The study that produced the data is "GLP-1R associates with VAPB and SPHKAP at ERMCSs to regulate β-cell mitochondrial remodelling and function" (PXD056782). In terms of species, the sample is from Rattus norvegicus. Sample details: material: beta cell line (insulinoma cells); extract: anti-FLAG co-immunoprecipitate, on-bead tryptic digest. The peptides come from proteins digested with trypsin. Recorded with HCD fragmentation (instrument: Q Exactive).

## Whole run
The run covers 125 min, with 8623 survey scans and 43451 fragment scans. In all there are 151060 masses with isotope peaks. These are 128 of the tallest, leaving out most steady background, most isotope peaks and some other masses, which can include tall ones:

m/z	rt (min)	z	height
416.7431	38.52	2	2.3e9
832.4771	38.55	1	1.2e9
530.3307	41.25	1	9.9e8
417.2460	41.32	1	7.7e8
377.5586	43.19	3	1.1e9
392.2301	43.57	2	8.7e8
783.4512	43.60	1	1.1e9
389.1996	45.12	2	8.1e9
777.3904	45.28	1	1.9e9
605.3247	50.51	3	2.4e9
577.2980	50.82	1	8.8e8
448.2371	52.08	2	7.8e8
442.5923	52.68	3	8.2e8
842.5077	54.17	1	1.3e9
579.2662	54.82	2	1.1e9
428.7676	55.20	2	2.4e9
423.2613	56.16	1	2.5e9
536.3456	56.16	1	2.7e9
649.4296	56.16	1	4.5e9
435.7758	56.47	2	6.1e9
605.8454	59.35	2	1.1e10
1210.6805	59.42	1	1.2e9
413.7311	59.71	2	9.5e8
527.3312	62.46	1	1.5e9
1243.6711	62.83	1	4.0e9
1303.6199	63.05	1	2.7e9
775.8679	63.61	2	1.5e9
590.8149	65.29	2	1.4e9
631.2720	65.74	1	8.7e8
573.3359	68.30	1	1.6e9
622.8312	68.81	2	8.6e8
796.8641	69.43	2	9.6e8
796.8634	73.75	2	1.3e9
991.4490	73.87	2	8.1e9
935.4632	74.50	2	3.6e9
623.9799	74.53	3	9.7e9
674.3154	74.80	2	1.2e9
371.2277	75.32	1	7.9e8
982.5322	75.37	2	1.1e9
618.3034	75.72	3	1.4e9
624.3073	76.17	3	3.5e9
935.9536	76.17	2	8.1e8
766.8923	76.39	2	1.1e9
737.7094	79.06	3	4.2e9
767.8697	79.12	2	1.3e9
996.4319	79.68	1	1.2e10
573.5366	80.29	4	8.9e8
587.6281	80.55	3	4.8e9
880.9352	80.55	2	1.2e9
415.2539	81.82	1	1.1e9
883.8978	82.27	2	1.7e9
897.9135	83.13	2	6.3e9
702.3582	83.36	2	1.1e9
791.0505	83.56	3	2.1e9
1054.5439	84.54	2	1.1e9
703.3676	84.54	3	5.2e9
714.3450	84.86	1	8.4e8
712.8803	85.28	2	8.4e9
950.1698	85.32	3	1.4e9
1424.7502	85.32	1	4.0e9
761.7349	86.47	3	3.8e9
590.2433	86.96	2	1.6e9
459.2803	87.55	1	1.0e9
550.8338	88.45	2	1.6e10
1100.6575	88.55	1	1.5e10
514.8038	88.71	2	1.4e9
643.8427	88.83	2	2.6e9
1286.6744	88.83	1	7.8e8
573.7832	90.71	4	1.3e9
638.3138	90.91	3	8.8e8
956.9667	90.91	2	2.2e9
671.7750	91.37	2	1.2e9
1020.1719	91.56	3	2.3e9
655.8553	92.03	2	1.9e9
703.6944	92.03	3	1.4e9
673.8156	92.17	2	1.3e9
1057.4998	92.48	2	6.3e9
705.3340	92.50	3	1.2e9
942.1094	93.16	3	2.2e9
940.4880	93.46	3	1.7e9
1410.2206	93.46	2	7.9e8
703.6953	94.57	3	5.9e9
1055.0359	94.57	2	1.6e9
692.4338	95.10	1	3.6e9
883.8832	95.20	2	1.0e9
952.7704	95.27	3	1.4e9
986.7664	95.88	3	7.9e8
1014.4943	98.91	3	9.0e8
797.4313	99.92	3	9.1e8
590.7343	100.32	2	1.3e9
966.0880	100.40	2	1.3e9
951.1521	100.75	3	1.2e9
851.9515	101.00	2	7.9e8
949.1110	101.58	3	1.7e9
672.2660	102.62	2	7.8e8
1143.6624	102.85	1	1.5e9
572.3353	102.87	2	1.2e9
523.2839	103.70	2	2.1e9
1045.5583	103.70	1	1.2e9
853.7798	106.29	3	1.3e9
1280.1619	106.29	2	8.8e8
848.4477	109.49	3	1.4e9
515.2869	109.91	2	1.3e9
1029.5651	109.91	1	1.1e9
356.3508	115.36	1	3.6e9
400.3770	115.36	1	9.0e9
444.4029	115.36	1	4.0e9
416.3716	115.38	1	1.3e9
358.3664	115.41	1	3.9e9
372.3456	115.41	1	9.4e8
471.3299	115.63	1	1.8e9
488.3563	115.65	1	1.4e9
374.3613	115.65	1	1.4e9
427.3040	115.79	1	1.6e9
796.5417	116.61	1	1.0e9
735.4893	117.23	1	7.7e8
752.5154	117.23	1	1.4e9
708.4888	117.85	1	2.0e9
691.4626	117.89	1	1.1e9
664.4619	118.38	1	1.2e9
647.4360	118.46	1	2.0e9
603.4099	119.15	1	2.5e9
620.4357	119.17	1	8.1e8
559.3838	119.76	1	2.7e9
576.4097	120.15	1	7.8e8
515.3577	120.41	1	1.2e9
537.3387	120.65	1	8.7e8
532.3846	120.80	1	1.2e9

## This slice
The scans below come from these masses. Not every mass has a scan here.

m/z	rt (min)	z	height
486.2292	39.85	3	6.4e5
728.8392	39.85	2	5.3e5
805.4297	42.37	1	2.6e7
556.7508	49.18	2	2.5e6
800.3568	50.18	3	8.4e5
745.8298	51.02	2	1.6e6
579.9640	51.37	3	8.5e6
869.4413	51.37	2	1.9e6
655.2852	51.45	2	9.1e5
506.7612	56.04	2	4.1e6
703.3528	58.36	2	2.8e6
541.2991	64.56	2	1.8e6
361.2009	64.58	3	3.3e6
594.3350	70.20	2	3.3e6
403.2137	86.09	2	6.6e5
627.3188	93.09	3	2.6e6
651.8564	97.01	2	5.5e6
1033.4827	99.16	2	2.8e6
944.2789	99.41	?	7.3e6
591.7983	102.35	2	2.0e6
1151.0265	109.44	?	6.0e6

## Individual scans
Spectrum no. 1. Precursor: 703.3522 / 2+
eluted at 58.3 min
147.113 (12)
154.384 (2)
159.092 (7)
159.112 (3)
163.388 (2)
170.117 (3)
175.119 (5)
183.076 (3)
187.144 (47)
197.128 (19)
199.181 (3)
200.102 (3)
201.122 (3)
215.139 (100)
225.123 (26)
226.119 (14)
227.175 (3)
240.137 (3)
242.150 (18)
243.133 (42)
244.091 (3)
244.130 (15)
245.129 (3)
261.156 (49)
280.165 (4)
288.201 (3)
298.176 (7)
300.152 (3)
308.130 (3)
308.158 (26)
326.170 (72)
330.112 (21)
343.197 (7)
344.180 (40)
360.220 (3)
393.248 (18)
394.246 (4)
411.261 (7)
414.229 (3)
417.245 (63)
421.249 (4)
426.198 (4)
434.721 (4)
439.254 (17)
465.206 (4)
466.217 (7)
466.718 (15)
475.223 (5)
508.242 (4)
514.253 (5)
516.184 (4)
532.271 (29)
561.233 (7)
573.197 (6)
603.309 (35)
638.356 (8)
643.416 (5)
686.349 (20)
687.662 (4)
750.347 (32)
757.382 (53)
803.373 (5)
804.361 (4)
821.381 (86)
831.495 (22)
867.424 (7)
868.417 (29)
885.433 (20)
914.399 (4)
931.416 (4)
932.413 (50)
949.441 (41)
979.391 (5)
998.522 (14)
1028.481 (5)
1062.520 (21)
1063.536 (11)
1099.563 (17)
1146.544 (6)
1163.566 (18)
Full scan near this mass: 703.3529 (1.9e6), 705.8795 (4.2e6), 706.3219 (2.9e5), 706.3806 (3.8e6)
Marked peaks:
147.113 y1
200.102 int QA
215.139 a2
225.123 b2-18
242.150 int LQ
243.133 b2
244.091 int ADG
244.130 y2-17
261.156 y2
326.170 b3-18
343.197 y3-17
344.180 b3
360.220 y3
417.245 y4
439.254 b4-18
466.217 y9-18^2
475.223 y9^2
532.271 y5
603.309 y6
638.356 b6-18
686.349 y7-64
750.347 y7
757.382 y8-64
803.373 y8-18
804.361 y8-17
821.381 y8
932.413 y9-17
949.441 y9
998.522 y10-64
1062.520 y10
1146.544 y11-17
1163.566 y11
Hits: {"ELTLQAM(ox)ADGVNK": "very high"}

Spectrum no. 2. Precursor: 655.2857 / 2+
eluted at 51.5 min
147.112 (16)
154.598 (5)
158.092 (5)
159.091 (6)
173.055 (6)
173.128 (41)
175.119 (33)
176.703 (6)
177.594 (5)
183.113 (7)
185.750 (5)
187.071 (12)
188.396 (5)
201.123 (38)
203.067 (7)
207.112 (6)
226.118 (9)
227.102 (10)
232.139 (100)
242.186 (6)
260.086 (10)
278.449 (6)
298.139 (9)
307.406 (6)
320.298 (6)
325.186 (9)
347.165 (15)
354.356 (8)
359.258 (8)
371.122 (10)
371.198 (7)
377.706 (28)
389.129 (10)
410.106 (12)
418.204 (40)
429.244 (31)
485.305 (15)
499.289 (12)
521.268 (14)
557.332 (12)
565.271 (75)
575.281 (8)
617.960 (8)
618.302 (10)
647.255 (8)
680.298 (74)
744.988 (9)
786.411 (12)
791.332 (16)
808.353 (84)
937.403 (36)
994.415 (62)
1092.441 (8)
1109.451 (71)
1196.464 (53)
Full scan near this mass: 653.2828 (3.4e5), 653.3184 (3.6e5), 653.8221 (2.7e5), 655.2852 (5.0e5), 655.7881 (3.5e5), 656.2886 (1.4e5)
Marked peaks:
158.092 y1-17
173.055 int DG
173.128 a2
175.119 y1
183.113 b2-18
187.071 int GE
201.123 b2
203.067 int SD
232.139 y2
260.086 int SDG
298.139 b3-18
347.165 y3
389.129 int SDGE
418.204 y4
565.271 y5
680.298 y6
791.332 y7-17
808.353 y7
937.403 y8
994.415 y9
1092.441 y10-17
1109.451 y10
1196.464 y11
Hits: {"LSDGEQDFADGR": "very high"}

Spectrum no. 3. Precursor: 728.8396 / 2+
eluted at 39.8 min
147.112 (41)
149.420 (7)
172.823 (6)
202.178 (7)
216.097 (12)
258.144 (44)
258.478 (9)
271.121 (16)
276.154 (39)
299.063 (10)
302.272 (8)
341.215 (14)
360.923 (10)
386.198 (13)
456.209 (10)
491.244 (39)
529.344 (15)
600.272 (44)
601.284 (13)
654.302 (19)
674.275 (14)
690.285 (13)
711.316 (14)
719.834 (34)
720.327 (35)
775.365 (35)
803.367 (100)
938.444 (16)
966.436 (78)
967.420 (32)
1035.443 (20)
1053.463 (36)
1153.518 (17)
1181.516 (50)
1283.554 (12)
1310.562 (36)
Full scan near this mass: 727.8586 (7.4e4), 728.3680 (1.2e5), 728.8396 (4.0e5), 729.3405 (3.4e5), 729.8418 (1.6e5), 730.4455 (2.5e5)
Marked peaks:
147.112 y1
216.097 int SQ
258.144 y2-18
271.121 b2-17
276.154 y2
386.198 y3-18
491.244 y4
654.302 y5
690.285 b6
719.834 precursor-18^2
720.327 precursor-17^2
803.367 b7
966.436 b8
1035.443 b9-18
1053.463 b9
1153.518 a10
1181.516 b10
1310.562 b11
Hits: {"MREESGLYSQEK": "very high"}

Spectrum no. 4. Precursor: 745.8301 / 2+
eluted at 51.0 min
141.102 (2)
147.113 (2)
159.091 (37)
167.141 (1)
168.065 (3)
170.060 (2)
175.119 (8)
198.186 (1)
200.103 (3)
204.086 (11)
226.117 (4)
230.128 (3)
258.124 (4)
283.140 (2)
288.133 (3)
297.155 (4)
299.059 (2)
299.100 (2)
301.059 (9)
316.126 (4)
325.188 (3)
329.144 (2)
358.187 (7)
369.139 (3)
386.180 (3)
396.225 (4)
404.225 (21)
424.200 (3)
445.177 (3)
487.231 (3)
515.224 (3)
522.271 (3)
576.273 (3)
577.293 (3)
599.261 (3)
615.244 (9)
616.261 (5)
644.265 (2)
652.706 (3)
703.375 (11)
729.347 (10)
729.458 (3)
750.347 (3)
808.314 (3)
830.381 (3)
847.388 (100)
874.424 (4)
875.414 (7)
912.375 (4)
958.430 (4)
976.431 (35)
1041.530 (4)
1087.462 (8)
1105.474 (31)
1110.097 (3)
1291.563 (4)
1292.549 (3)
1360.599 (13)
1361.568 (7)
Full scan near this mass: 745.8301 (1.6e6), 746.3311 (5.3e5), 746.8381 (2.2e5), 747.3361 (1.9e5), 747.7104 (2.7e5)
Marked peaks:
159.091 imm W
175.119 y1
200.103 b3
230.128 int AW-28
258.124 int AW
329.144 int PSSG
358.187 a4
386.180 b4
404.225 y4
424.200 y9^2
487.231 a5
515.224 b5
576.273 y6
644.265 b6
847.388 y9
958.430 y10-18
976.431 y10
1087.462 y11-18
1105.474 y11
1291.563 y12
Hits: {"GAAWEEPSSGN(deam)GTAR": "very high"}

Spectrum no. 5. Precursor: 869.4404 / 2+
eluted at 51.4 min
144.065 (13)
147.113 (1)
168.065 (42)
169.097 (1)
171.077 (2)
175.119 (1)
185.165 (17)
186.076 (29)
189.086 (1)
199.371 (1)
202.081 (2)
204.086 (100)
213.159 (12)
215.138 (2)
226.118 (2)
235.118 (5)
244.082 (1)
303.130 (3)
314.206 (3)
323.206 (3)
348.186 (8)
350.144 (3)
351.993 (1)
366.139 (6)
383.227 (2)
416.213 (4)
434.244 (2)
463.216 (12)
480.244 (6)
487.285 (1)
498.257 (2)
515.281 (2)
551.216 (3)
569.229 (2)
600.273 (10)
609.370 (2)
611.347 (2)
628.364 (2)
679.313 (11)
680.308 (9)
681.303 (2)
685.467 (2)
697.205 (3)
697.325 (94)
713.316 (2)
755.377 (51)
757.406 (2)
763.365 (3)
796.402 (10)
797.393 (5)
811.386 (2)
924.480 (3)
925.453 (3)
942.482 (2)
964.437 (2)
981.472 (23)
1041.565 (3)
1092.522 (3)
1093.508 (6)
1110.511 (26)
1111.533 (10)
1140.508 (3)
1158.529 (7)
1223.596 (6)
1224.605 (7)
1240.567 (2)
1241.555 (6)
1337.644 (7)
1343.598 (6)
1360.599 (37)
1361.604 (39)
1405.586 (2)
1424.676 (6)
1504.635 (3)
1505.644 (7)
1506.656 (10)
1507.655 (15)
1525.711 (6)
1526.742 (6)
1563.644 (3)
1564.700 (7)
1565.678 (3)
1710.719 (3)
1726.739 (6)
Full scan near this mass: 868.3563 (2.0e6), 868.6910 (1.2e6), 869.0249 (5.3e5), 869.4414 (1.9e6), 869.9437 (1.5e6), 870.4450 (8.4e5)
Marked peaks:
147.113 y1
185.165 a2
213.159 b2
303.130 int TSN
314.206 b3
348.186 y3
350.144 int PHD
383.227 b4-18
416.213 int LTSN
463.216 y4
487.285 a5
498.257 b5-17
515.281 b5
551.216 int PHDSN
600.273 y5
628.364 b6
679.313 y6-18
697.325 y6
757.406 b7
763.365 y14^2
797.393 b8-17
811.386 y15-17^2
924.480 b9-18
925.453 b9-17
942.482 b9
964.437 y9-17
981.472 y9
1041.565 b10
1110.511 y10
1223.596 y11
1224.605 y11+i
1337.644 y12
1424.676 y13
1525.711 y14
Hits: {"VLTSNLEGQVPHDSNK": "very high"}

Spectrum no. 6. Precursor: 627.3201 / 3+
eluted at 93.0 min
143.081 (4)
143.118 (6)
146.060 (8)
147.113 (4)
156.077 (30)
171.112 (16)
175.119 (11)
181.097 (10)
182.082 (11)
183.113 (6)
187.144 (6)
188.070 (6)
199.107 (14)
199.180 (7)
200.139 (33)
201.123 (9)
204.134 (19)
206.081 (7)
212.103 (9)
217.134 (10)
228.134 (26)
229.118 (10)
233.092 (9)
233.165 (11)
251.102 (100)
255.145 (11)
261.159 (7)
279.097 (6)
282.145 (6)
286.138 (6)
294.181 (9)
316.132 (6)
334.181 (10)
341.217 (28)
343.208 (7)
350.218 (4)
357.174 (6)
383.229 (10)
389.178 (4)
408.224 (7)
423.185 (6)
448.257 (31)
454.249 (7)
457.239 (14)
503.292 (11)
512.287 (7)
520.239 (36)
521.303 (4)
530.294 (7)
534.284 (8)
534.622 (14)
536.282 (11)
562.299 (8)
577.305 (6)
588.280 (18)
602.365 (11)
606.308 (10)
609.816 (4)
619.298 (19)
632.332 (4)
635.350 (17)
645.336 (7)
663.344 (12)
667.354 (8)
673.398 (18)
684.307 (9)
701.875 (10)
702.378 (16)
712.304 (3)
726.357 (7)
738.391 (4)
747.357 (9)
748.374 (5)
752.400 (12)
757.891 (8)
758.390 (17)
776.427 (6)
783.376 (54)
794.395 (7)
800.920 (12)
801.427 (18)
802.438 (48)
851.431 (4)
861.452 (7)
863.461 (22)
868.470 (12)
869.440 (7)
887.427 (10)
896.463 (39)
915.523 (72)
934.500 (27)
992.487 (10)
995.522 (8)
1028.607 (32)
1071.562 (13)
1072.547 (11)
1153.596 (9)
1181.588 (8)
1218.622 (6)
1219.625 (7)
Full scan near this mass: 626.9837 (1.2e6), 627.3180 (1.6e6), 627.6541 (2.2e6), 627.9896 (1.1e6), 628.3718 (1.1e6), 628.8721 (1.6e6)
Marked peaks:
147.113 y1
204.134 y2
251.102 a2
279.097 b2
334.181 y3-17
383.229 int PTLA
448.257 y4
530.294 int PTLAF
534.284 y15^3
534.622 y15^3+i
536.282 y10^2
562.299 y5
609.816 y11^2
645.336 y12^2
663.344 y6
667.354 int PTLAFH
701.875 y13^2
702.378 y13^2+i
752.400 y14^2
776.427 y7
800.920 y15^2
801.427 y15^2+i
863.461 y8
934.500 y9
1071.562 y10
1218.622 y11
1219.625 y11+i
Hits: {"DYPTLAFHASLTNPFGK via the M+1 peak": "very high"}

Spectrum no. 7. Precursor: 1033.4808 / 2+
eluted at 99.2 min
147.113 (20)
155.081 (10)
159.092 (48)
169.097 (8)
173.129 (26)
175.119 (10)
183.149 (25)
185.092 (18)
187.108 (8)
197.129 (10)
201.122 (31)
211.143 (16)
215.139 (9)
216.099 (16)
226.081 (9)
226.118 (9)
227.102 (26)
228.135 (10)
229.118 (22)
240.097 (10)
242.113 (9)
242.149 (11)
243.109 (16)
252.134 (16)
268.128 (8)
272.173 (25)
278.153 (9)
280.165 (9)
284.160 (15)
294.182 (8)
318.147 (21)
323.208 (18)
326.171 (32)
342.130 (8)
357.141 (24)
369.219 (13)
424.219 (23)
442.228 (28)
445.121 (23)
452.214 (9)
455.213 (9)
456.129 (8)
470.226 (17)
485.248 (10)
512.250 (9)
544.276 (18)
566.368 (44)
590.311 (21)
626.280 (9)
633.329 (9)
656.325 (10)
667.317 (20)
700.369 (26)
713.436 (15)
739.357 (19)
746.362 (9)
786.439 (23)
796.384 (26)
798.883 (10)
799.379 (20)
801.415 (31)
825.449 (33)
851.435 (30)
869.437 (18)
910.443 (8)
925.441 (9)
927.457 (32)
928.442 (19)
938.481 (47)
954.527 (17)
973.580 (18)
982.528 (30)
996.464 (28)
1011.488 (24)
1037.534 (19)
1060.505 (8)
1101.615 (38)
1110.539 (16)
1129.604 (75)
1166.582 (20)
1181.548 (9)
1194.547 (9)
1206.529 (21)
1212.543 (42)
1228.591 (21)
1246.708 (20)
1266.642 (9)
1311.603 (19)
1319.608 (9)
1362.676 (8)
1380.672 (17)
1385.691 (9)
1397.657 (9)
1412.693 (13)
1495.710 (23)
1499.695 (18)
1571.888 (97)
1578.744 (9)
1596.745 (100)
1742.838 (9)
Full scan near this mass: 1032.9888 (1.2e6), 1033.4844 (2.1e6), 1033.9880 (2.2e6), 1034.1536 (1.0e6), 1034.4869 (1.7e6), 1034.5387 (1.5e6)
Marked peaks:
147.113 y1
278.153 y2
357.141 b4
442.228 a5
452.214 b5-18
470.226 b5
796.384 y6
798.883 y14^2
925.441 y7
996.464 y8
1194.547 y10-18
1212.543 y10
1311.603 y11
1499.695 y13
1578.744 y14-18
1596.745 y14
Hits: {"DSGPLPSTVSEAEFEEIMK": "very high"}

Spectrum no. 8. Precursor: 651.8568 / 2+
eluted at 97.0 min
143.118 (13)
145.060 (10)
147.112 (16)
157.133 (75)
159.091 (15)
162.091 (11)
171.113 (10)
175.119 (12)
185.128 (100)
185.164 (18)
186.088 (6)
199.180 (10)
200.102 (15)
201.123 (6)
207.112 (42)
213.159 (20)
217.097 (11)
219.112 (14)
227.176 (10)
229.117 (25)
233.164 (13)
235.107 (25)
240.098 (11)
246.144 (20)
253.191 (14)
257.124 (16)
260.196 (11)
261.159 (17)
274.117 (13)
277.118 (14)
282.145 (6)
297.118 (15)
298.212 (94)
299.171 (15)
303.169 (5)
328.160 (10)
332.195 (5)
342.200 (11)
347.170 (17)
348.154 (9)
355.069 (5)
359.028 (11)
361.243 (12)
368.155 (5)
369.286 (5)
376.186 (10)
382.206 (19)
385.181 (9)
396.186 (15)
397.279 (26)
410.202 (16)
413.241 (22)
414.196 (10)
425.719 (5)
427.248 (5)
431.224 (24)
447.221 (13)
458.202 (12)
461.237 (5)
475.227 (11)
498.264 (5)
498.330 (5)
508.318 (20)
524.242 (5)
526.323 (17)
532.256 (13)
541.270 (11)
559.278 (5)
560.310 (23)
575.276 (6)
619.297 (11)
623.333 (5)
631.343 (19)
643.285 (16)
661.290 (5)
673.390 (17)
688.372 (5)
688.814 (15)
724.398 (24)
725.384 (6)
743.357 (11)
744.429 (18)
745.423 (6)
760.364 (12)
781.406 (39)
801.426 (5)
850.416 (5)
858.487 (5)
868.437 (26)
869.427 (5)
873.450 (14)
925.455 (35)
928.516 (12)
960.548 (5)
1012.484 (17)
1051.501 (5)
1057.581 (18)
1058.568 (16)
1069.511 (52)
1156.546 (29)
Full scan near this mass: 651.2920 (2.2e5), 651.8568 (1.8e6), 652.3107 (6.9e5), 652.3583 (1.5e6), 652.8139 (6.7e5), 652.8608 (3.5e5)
Marked peaks:
157.133 a2
185.128 b2
229.117 y2-17
246.144 y2
298.212 b3
299.171 int QGL
303.169 y3
328.160 int AQQ
342.200 int IVE
347.170 int FAQ
348.154 int EFA
369.286 a4
376.186 int VEF
385.181 int AQQG
397.279 b4
414.196 y4-17
431.224 y4
447.221 int VEFA
475.227 int FAQQ
498.330 a5
508.318 b5-18
526.323 b5
559.278 y5
673.390 b6
744.429 b7
760.364 y7-17
Hits: {"AIIVEFAQQGLN": "very high"}

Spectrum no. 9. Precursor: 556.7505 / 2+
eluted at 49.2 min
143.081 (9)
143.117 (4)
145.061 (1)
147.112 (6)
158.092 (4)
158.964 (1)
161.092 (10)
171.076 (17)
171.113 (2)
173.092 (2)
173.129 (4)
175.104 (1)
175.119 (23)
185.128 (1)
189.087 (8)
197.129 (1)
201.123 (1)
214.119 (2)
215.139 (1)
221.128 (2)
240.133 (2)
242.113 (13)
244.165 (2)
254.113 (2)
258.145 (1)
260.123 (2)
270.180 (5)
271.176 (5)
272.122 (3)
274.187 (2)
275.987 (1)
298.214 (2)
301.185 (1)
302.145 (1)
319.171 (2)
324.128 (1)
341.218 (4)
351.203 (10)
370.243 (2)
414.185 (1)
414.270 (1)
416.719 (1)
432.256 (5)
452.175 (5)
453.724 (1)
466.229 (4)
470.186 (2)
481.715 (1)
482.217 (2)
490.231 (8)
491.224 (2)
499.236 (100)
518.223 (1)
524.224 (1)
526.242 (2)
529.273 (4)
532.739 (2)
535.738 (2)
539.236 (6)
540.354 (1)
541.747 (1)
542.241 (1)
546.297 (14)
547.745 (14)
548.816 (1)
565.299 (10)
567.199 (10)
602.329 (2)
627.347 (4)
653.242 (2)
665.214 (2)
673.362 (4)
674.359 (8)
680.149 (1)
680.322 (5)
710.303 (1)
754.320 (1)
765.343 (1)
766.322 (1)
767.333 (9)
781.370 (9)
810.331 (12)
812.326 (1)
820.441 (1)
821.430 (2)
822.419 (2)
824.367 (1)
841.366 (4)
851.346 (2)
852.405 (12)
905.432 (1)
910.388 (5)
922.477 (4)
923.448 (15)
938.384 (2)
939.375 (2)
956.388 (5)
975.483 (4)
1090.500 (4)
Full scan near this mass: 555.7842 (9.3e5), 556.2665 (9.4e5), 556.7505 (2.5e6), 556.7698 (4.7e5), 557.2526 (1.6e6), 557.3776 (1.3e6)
Marked peaks:
158.092 y1-17
175.119 y1
302.145 y3-17
319.171 y3
432.256 y4
452.175 b5
529.273 y5-17
546.297 y5
547.745 precursor-18^2
567.199 b6
851.346 b9
910.388 a10
938.384 b10
975.483 y10
Hits: {"DGLGSDNIGSR and a sodium ion in place of a proton (+21.982 Da), position not fixed by the fragments": "high"}

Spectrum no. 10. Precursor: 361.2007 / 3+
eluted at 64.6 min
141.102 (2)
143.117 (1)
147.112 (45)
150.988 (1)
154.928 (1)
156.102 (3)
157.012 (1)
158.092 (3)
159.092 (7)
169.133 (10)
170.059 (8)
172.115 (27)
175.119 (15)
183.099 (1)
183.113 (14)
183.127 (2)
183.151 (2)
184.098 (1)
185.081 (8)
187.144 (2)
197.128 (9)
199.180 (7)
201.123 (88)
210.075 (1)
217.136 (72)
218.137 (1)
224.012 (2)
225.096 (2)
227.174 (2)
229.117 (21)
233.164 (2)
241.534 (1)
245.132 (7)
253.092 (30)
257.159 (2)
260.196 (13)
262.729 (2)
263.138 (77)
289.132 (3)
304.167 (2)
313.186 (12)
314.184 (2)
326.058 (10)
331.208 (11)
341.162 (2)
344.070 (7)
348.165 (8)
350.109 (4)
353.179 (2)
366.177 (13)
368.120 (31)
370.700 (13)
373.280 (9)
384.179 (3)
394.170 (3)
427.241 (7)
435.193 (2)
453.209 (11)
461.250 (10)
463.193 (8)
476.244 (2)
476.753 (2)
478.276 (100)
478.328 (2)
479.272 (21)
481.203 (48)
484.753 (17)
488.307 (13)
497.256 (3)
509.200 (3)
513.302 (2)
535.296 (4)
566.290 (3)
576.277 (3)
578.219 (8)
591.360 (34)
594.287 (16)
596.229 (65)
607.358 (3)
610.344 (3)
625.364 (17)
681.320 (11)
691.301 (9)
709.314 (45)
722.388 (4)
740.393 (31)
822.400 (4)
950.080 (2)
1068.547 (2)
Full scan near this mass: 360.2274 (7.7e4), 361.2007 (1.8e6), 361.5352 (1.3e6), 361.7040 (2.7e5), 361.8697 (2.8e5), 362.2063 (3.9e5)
Marked peaks:
147.112 y1
187.144 y3^2
201.123 a2
229.117 b2
260.196 y2
313.186 y5^2
366.177 int LDH
368.120 int DHD
370.700 y6^2
373.280 y3
427.241 y7^2
476.244 y8-17^2
481.203 int DLDH
484.753 y8^2
488.307 y4
566.290 a5
576.277 b5-18
594.287 b5
607.358 y5-18
625.364 y5
681.320 a6
691.301 b6-18
709.314 b6
722.388 y6-18
740.393 y6
822.400 b7
Hits: {"IDLDHDLIK": "very high"}

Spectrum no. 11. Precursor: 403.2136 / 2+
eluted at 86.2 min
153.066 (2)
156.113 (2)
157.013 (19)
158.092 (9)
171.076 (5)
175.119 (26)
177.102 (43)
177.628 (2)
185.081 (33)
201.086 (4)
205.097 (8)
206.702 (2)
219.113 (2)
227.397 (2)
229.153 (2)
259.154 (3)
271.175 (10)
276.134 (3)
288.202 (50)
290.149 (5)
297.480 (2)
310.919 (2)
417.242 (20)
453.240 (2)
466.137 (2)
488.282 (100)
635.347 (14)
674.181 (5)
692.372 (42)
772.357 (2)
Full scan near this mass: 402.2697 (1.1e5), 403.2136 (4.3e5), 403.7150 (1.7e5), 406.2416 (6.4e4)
Marked peaks:
153.066 b2-18
158.092 y1-17
171.076 b2
175.119 y1
177.102 int GF-28
201.086 int AE
205.097 int GF
219.113 int FA
271.175 y2-17
276.134 int GFA
288.202 y2
290.149 a3
417.242 y3
488.282 y4
635.347 y5
692.372 y6
Hits: {"(ac)-AGFAELR": "very high"}

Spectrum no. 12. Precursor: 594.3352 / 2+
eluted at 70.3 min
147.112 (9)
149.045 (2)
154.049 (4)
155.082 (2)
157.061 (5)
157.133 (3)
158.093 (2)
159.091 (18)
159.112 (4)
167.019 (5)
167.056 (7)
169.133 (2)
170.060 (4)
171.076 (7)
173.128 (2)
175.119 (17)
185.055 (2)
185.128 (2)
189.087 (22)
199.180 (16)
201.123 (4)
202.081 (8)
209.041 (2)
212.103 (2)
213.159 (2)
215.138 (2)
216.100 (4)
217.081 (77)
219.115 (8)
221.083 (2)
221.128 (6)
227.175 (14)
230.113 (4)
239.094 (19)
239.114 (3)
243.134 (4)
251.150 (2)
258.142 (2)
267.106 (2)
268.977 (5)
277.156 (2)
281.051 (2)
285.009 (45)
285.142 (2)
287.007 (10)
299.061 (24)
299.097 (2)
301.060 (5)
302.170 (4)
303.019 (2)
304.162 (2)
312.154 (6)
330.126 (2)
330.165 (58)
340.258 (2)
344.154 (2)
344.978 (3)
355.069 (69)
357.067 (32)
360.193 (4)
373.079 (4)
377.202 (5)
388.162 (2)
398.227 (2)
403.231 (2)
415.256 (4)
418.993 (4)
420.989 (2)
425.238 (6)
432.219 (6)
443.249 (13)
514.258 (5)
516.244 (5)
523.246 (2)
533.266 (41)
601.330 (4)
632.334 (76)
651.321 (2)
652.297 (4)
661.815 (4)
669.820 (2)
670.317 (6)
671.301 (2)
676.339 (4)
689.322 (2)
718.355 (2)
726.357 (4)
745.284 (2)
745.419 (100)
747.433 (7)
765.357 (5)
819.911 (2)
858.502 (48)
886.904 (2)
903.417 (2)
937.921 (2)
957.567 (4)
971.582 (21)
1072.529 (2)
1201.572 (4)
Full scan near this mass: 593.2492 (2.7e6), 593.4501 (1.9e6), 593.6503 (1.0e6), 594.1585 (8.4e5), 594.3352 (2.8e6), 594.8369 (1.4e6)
Marked peaks:
158.093 y1-17
173.128 int VT-28
175.119 y1
189.087 a2
199.180 int LL-28
201.123 int VT
212.103 int TQ-18
213.159 int LV
215.138 int EL-28
217.081 b2
227.175 int LL
230.113 int TQ
243.134 int EL
302.170 a3
304.162 y2
312.154 b3-18
330.165 b3
340.258 int LLL
415.256 a4
425.238 b4-18
432.219 y3
443.249 b4
516.244 y4-17
533.266 y4
632.334 y5
745.419 y6
858.502 y7
971.582 y8
Hits: {"SELLLVTQER": "very high"}

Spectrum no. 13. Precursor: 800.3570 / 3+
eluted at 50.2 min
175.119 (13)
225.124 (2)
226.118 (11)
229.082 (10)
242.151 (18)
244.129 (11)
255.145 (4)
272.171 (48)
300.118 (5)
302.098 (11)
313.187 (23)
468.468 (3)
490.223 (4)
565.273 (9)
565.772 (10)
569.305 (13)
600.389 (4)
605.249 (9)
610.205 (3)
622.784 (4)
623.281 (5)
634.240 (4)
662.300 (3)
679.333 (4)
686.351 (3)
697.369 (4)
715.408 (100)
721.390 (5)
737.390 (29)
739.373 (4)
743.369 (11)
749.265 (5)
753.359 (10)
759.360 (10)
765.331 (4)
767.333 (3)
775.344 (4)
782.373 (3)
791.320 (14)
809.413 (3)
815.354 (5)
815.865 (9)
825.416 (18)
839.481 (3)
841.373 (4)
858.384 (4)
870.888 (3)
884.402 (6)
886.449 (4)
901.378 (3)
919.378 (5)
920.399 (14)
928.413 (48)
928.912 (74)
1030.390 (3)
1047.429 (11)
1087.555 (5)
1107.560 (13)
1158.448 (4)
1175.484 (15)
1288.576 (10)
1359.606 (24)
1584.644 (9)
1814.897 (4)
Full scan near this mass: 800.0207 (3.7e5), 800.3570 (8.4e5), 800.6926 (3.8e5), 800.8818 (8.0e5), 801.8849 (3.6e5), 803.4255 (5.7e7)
Marked peaks: none made
Hits: no reliable match
Seems to contain ions of: IQALQQQADDAEDR [z=2] - y1 175.119, b2 242.151, b3 313.187, y4 490.223, y5 605.249, y7 791.320, y8 919.378, y9 1047.429, y11 1288.576, y12 1359.606

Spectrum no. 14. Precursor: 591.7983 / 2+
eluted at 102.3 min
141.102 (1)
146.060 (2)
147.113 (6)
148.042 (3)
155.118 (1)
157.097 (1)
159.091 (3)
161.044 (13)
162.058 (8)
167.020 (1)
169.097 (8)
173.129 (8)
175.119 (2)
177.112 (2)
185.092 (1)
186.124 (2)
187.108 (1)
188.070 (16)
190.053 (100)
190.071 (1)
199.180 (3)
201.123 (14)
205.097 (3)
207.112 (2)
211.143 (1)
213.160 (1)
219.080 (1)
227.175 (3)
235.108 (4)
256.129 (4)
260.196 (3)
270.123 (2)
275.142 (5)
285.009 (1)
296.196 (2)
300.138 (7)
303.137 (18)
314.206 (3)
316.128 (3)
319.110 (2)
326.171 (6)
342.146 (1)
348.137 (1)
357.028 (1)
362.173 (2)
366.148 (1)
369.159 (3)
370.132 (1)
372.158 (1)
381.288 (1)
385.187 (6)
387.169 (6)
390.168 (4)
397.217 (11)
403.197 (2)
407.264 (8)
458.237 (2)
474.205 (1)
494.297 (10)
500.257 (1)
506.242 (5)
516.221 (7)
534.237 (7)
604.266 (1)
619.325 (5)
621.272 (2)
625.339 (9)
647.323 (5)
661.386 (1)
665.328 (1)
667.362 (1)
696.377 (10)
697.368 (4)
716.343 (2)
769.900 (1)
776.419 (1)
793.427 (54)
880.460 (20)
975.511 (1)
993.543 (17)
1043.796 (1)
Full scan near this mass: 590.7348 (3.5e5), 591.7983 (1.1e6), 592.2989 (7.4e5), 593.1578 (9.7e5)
Marked peaks:
141.102 int PA-28
147.113 y1
157.097 int SP-28
162.058 a1
169.097 int PA
173.129 int LS-28
185.092 int SP
190.053 b1
201.123 int LS
207.112 int SF-28
219.080 int MS
235.108 int SF
256.129 int SPA
260.196 y2
275.142 a2
300.138 int PAM
303.137 b2
326.171 b3-64
348.137 int MSF-18
362.173 a3
366.148 int MSF
372.158 b3-18
387.169 int SPAM
390.168 b3
397.217 y7^2
407.264 y3
494.297 y4
534.237 int PAMSF
625.339 y5
647.323 int PAMSFL
696.377 y6
793.427 y7
880.460 y8
993.543 y9
Hits: {"(ac)-M(ox)LSPAMSFLK": "very high"}

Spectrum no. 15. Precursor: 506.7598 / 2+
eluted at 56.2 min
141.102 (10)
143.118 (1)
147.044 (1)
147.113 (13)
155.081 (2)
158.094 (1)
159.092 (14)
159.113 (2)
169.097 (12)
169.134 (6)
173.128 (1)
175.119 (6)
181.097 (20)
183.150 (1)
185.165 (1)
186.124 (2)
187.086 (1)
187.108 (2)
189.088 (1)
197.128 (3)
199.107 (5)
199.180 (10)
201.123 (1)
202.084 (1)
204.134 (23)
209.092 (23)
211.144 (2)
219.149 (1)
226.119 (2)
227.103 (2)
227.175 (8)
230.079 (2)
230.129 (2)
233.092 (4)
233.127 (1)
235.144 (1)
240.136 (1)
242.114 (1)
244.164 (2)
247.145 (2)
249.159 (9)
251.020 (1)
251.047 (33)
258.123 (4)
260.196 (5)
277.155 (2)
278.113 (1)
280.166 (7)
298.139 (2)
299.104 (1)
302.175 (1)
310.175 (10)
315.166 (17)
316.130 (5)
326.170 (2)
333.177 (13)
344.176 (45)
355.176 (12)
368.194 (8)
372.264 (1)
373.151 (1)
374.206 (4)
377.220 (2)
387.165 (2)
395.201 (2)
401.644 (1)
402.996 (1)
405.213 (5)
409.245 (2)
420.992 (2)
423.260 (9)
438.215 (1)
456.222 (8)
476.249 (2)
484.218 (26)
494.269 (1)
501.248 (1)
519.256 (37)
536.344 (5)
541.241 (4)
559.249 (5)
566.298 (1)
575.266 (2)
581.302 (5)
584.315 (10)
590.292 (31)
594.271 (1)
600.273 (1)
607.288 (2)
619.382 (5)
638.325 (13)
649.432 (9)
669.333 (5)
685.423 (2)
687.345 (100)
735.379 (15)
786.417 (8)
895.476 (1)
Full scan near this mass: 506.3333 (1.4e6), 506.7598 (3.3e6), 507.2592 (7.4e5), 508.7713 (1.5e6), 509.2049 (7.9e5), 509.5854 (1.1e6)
Marked peaks:
141.102 int PA-28
147.113 y1
159.092 imm W
169.097 int PA
169.134 int PV-28
186.124 y2-18
187.108 y2-17
197.128 int PV
199.107 a2
204.134 y2
209.092 b2-18
227.103 b2
230.129 int AW-28
258.123 int AW
315.166 y3-18
316.130 int WE
326.170 b3
333.177 y3
344.176 y6^2
355.176 int PAW
373.151 int WEG
387.165 int AWE
405.213 b4-18
476.249 b5-18
484.218 int PAWE
501.248 y4-18
519.256 y4
541.241 int PAWEG
590.292 y5
669.333 y6-18
687.345 y6
786.417 y7
Hits: {"EPVPAWEGK": "very high"}

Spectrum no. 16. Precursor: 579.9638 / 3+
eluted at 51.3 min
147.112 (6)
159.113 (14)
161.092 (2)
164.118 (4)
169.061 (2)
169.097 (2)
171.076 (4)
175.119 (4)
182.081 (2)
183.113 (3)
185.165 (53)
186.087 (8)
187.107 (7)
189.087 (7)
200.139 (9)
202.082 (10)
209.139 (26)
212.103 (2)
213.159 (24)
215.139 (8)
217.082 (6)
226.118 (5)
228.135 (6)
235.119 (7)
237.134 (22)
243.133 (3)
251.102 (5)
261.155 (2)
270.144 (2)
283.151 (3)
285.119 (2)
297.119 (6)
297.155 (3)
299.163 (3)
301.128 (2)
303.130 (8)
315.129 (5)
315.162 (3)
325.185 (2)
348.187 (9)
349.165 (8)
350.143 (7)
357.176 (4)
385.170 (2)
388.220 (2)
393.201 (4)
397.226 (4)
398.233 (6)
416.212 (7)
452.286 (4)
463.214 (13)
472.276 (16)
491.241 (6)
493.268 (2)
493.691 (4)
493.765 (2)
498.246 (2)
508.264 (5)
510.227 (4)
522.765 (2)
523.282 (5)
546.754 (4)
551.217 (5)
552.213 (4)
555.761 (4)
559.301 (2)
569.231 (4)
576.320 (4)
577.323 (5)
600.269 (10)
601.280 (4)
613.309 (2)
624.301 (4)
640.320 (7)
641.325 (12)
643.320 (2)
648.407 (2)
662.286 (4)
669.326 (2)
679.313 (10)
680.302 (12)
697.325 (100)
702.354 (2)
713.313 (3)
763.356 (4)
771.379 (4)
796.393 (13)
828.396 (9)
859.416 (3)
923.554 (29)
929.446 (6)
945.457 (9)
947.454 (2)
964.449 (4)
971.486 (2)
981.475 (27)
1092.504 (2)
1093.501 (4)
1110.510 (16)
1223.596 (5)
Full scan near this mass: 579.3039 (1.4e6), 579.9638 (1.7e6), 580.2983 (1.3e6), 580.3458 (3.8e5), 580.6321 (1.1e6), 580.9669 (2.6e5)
Same neutral mass as scan 5, at another charge and at about the same time. Recurring here: that scan's y3, y4, y5, y6, y9, y10, y11 and y14^2.
Marked peaks:
147.112 y1
161.092 int TS-28
171.076 int TS-18
185.165 a2
186.087 int GQ
189.087 int TS
200.139 int NL-28
202.082 int SN
213.159 b2
215.139 int LT
228.135 int NL
235.119 int PH
243.133 int LE
261.155 y2
285.119 int TSN-18
297.119 int EGQ-18
303.130 int TSN
315.129 int EGQ
325.185 int QVP
348.187 y3
349.165 y6^2
350.143 int PHD
357.176 int NLE
416.212 int LTSN
463.214 y4
491.241 y9^2
546.754 y10-18^2
551.217 int PHDSN
555.761 y10^2
600.269 y5
669.326 y12^2
679.313 y6-18
680.302 y6-17
697.325 y6
763.356 y14^2
796.393 y7
964.449 y9-17
981.475 y9
1092.504 y10-18
1093.501 y10-17
1110.510 y10
1223.596 y11
Hits: {"VLTSNLEGQVPHDSNK": "very high"}

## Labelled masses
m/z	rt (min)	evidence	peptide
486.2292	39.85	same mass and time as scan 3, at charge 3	MREESGLYSQEK
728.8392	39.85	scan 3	MREESGLYSQEK
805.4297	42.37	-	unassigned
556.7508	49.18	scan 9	DGLGSDNIGSR with a sodium ion in place of a proton (+21.982 Da); the site is not settled
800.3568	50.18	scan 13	unassigned
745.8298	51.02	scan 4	GAAWEEPSSGN(deam)GTAR
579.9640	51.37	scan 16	VLTSNLEGQVPHDSNK
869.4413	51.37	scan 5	VLTSNLEGQVPHDSNK
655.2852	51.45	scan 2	LSDGEQDFADGR
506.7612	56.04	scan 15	EPVPAWEGK
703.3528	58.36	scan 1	ELTLQAM(ox)ADGVNK
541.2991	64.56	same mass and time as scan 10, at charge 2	IDLDHDLIK
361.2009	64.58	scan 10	IDLDHDLIK
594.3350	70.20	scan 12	SELLLVTQER
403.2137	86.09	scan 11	(ac)-AGFAELR
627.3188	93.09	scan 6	DYPTLAFHASLTNPFGK via the M+1 peak
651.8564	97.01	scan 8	AIIVEFAQQGLN
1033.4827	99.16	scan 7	DSGPLPSTVSEAEFEEIMK
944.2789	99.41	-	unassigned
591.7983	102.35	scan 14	(ac)-M(ox)LSPAMSFLK
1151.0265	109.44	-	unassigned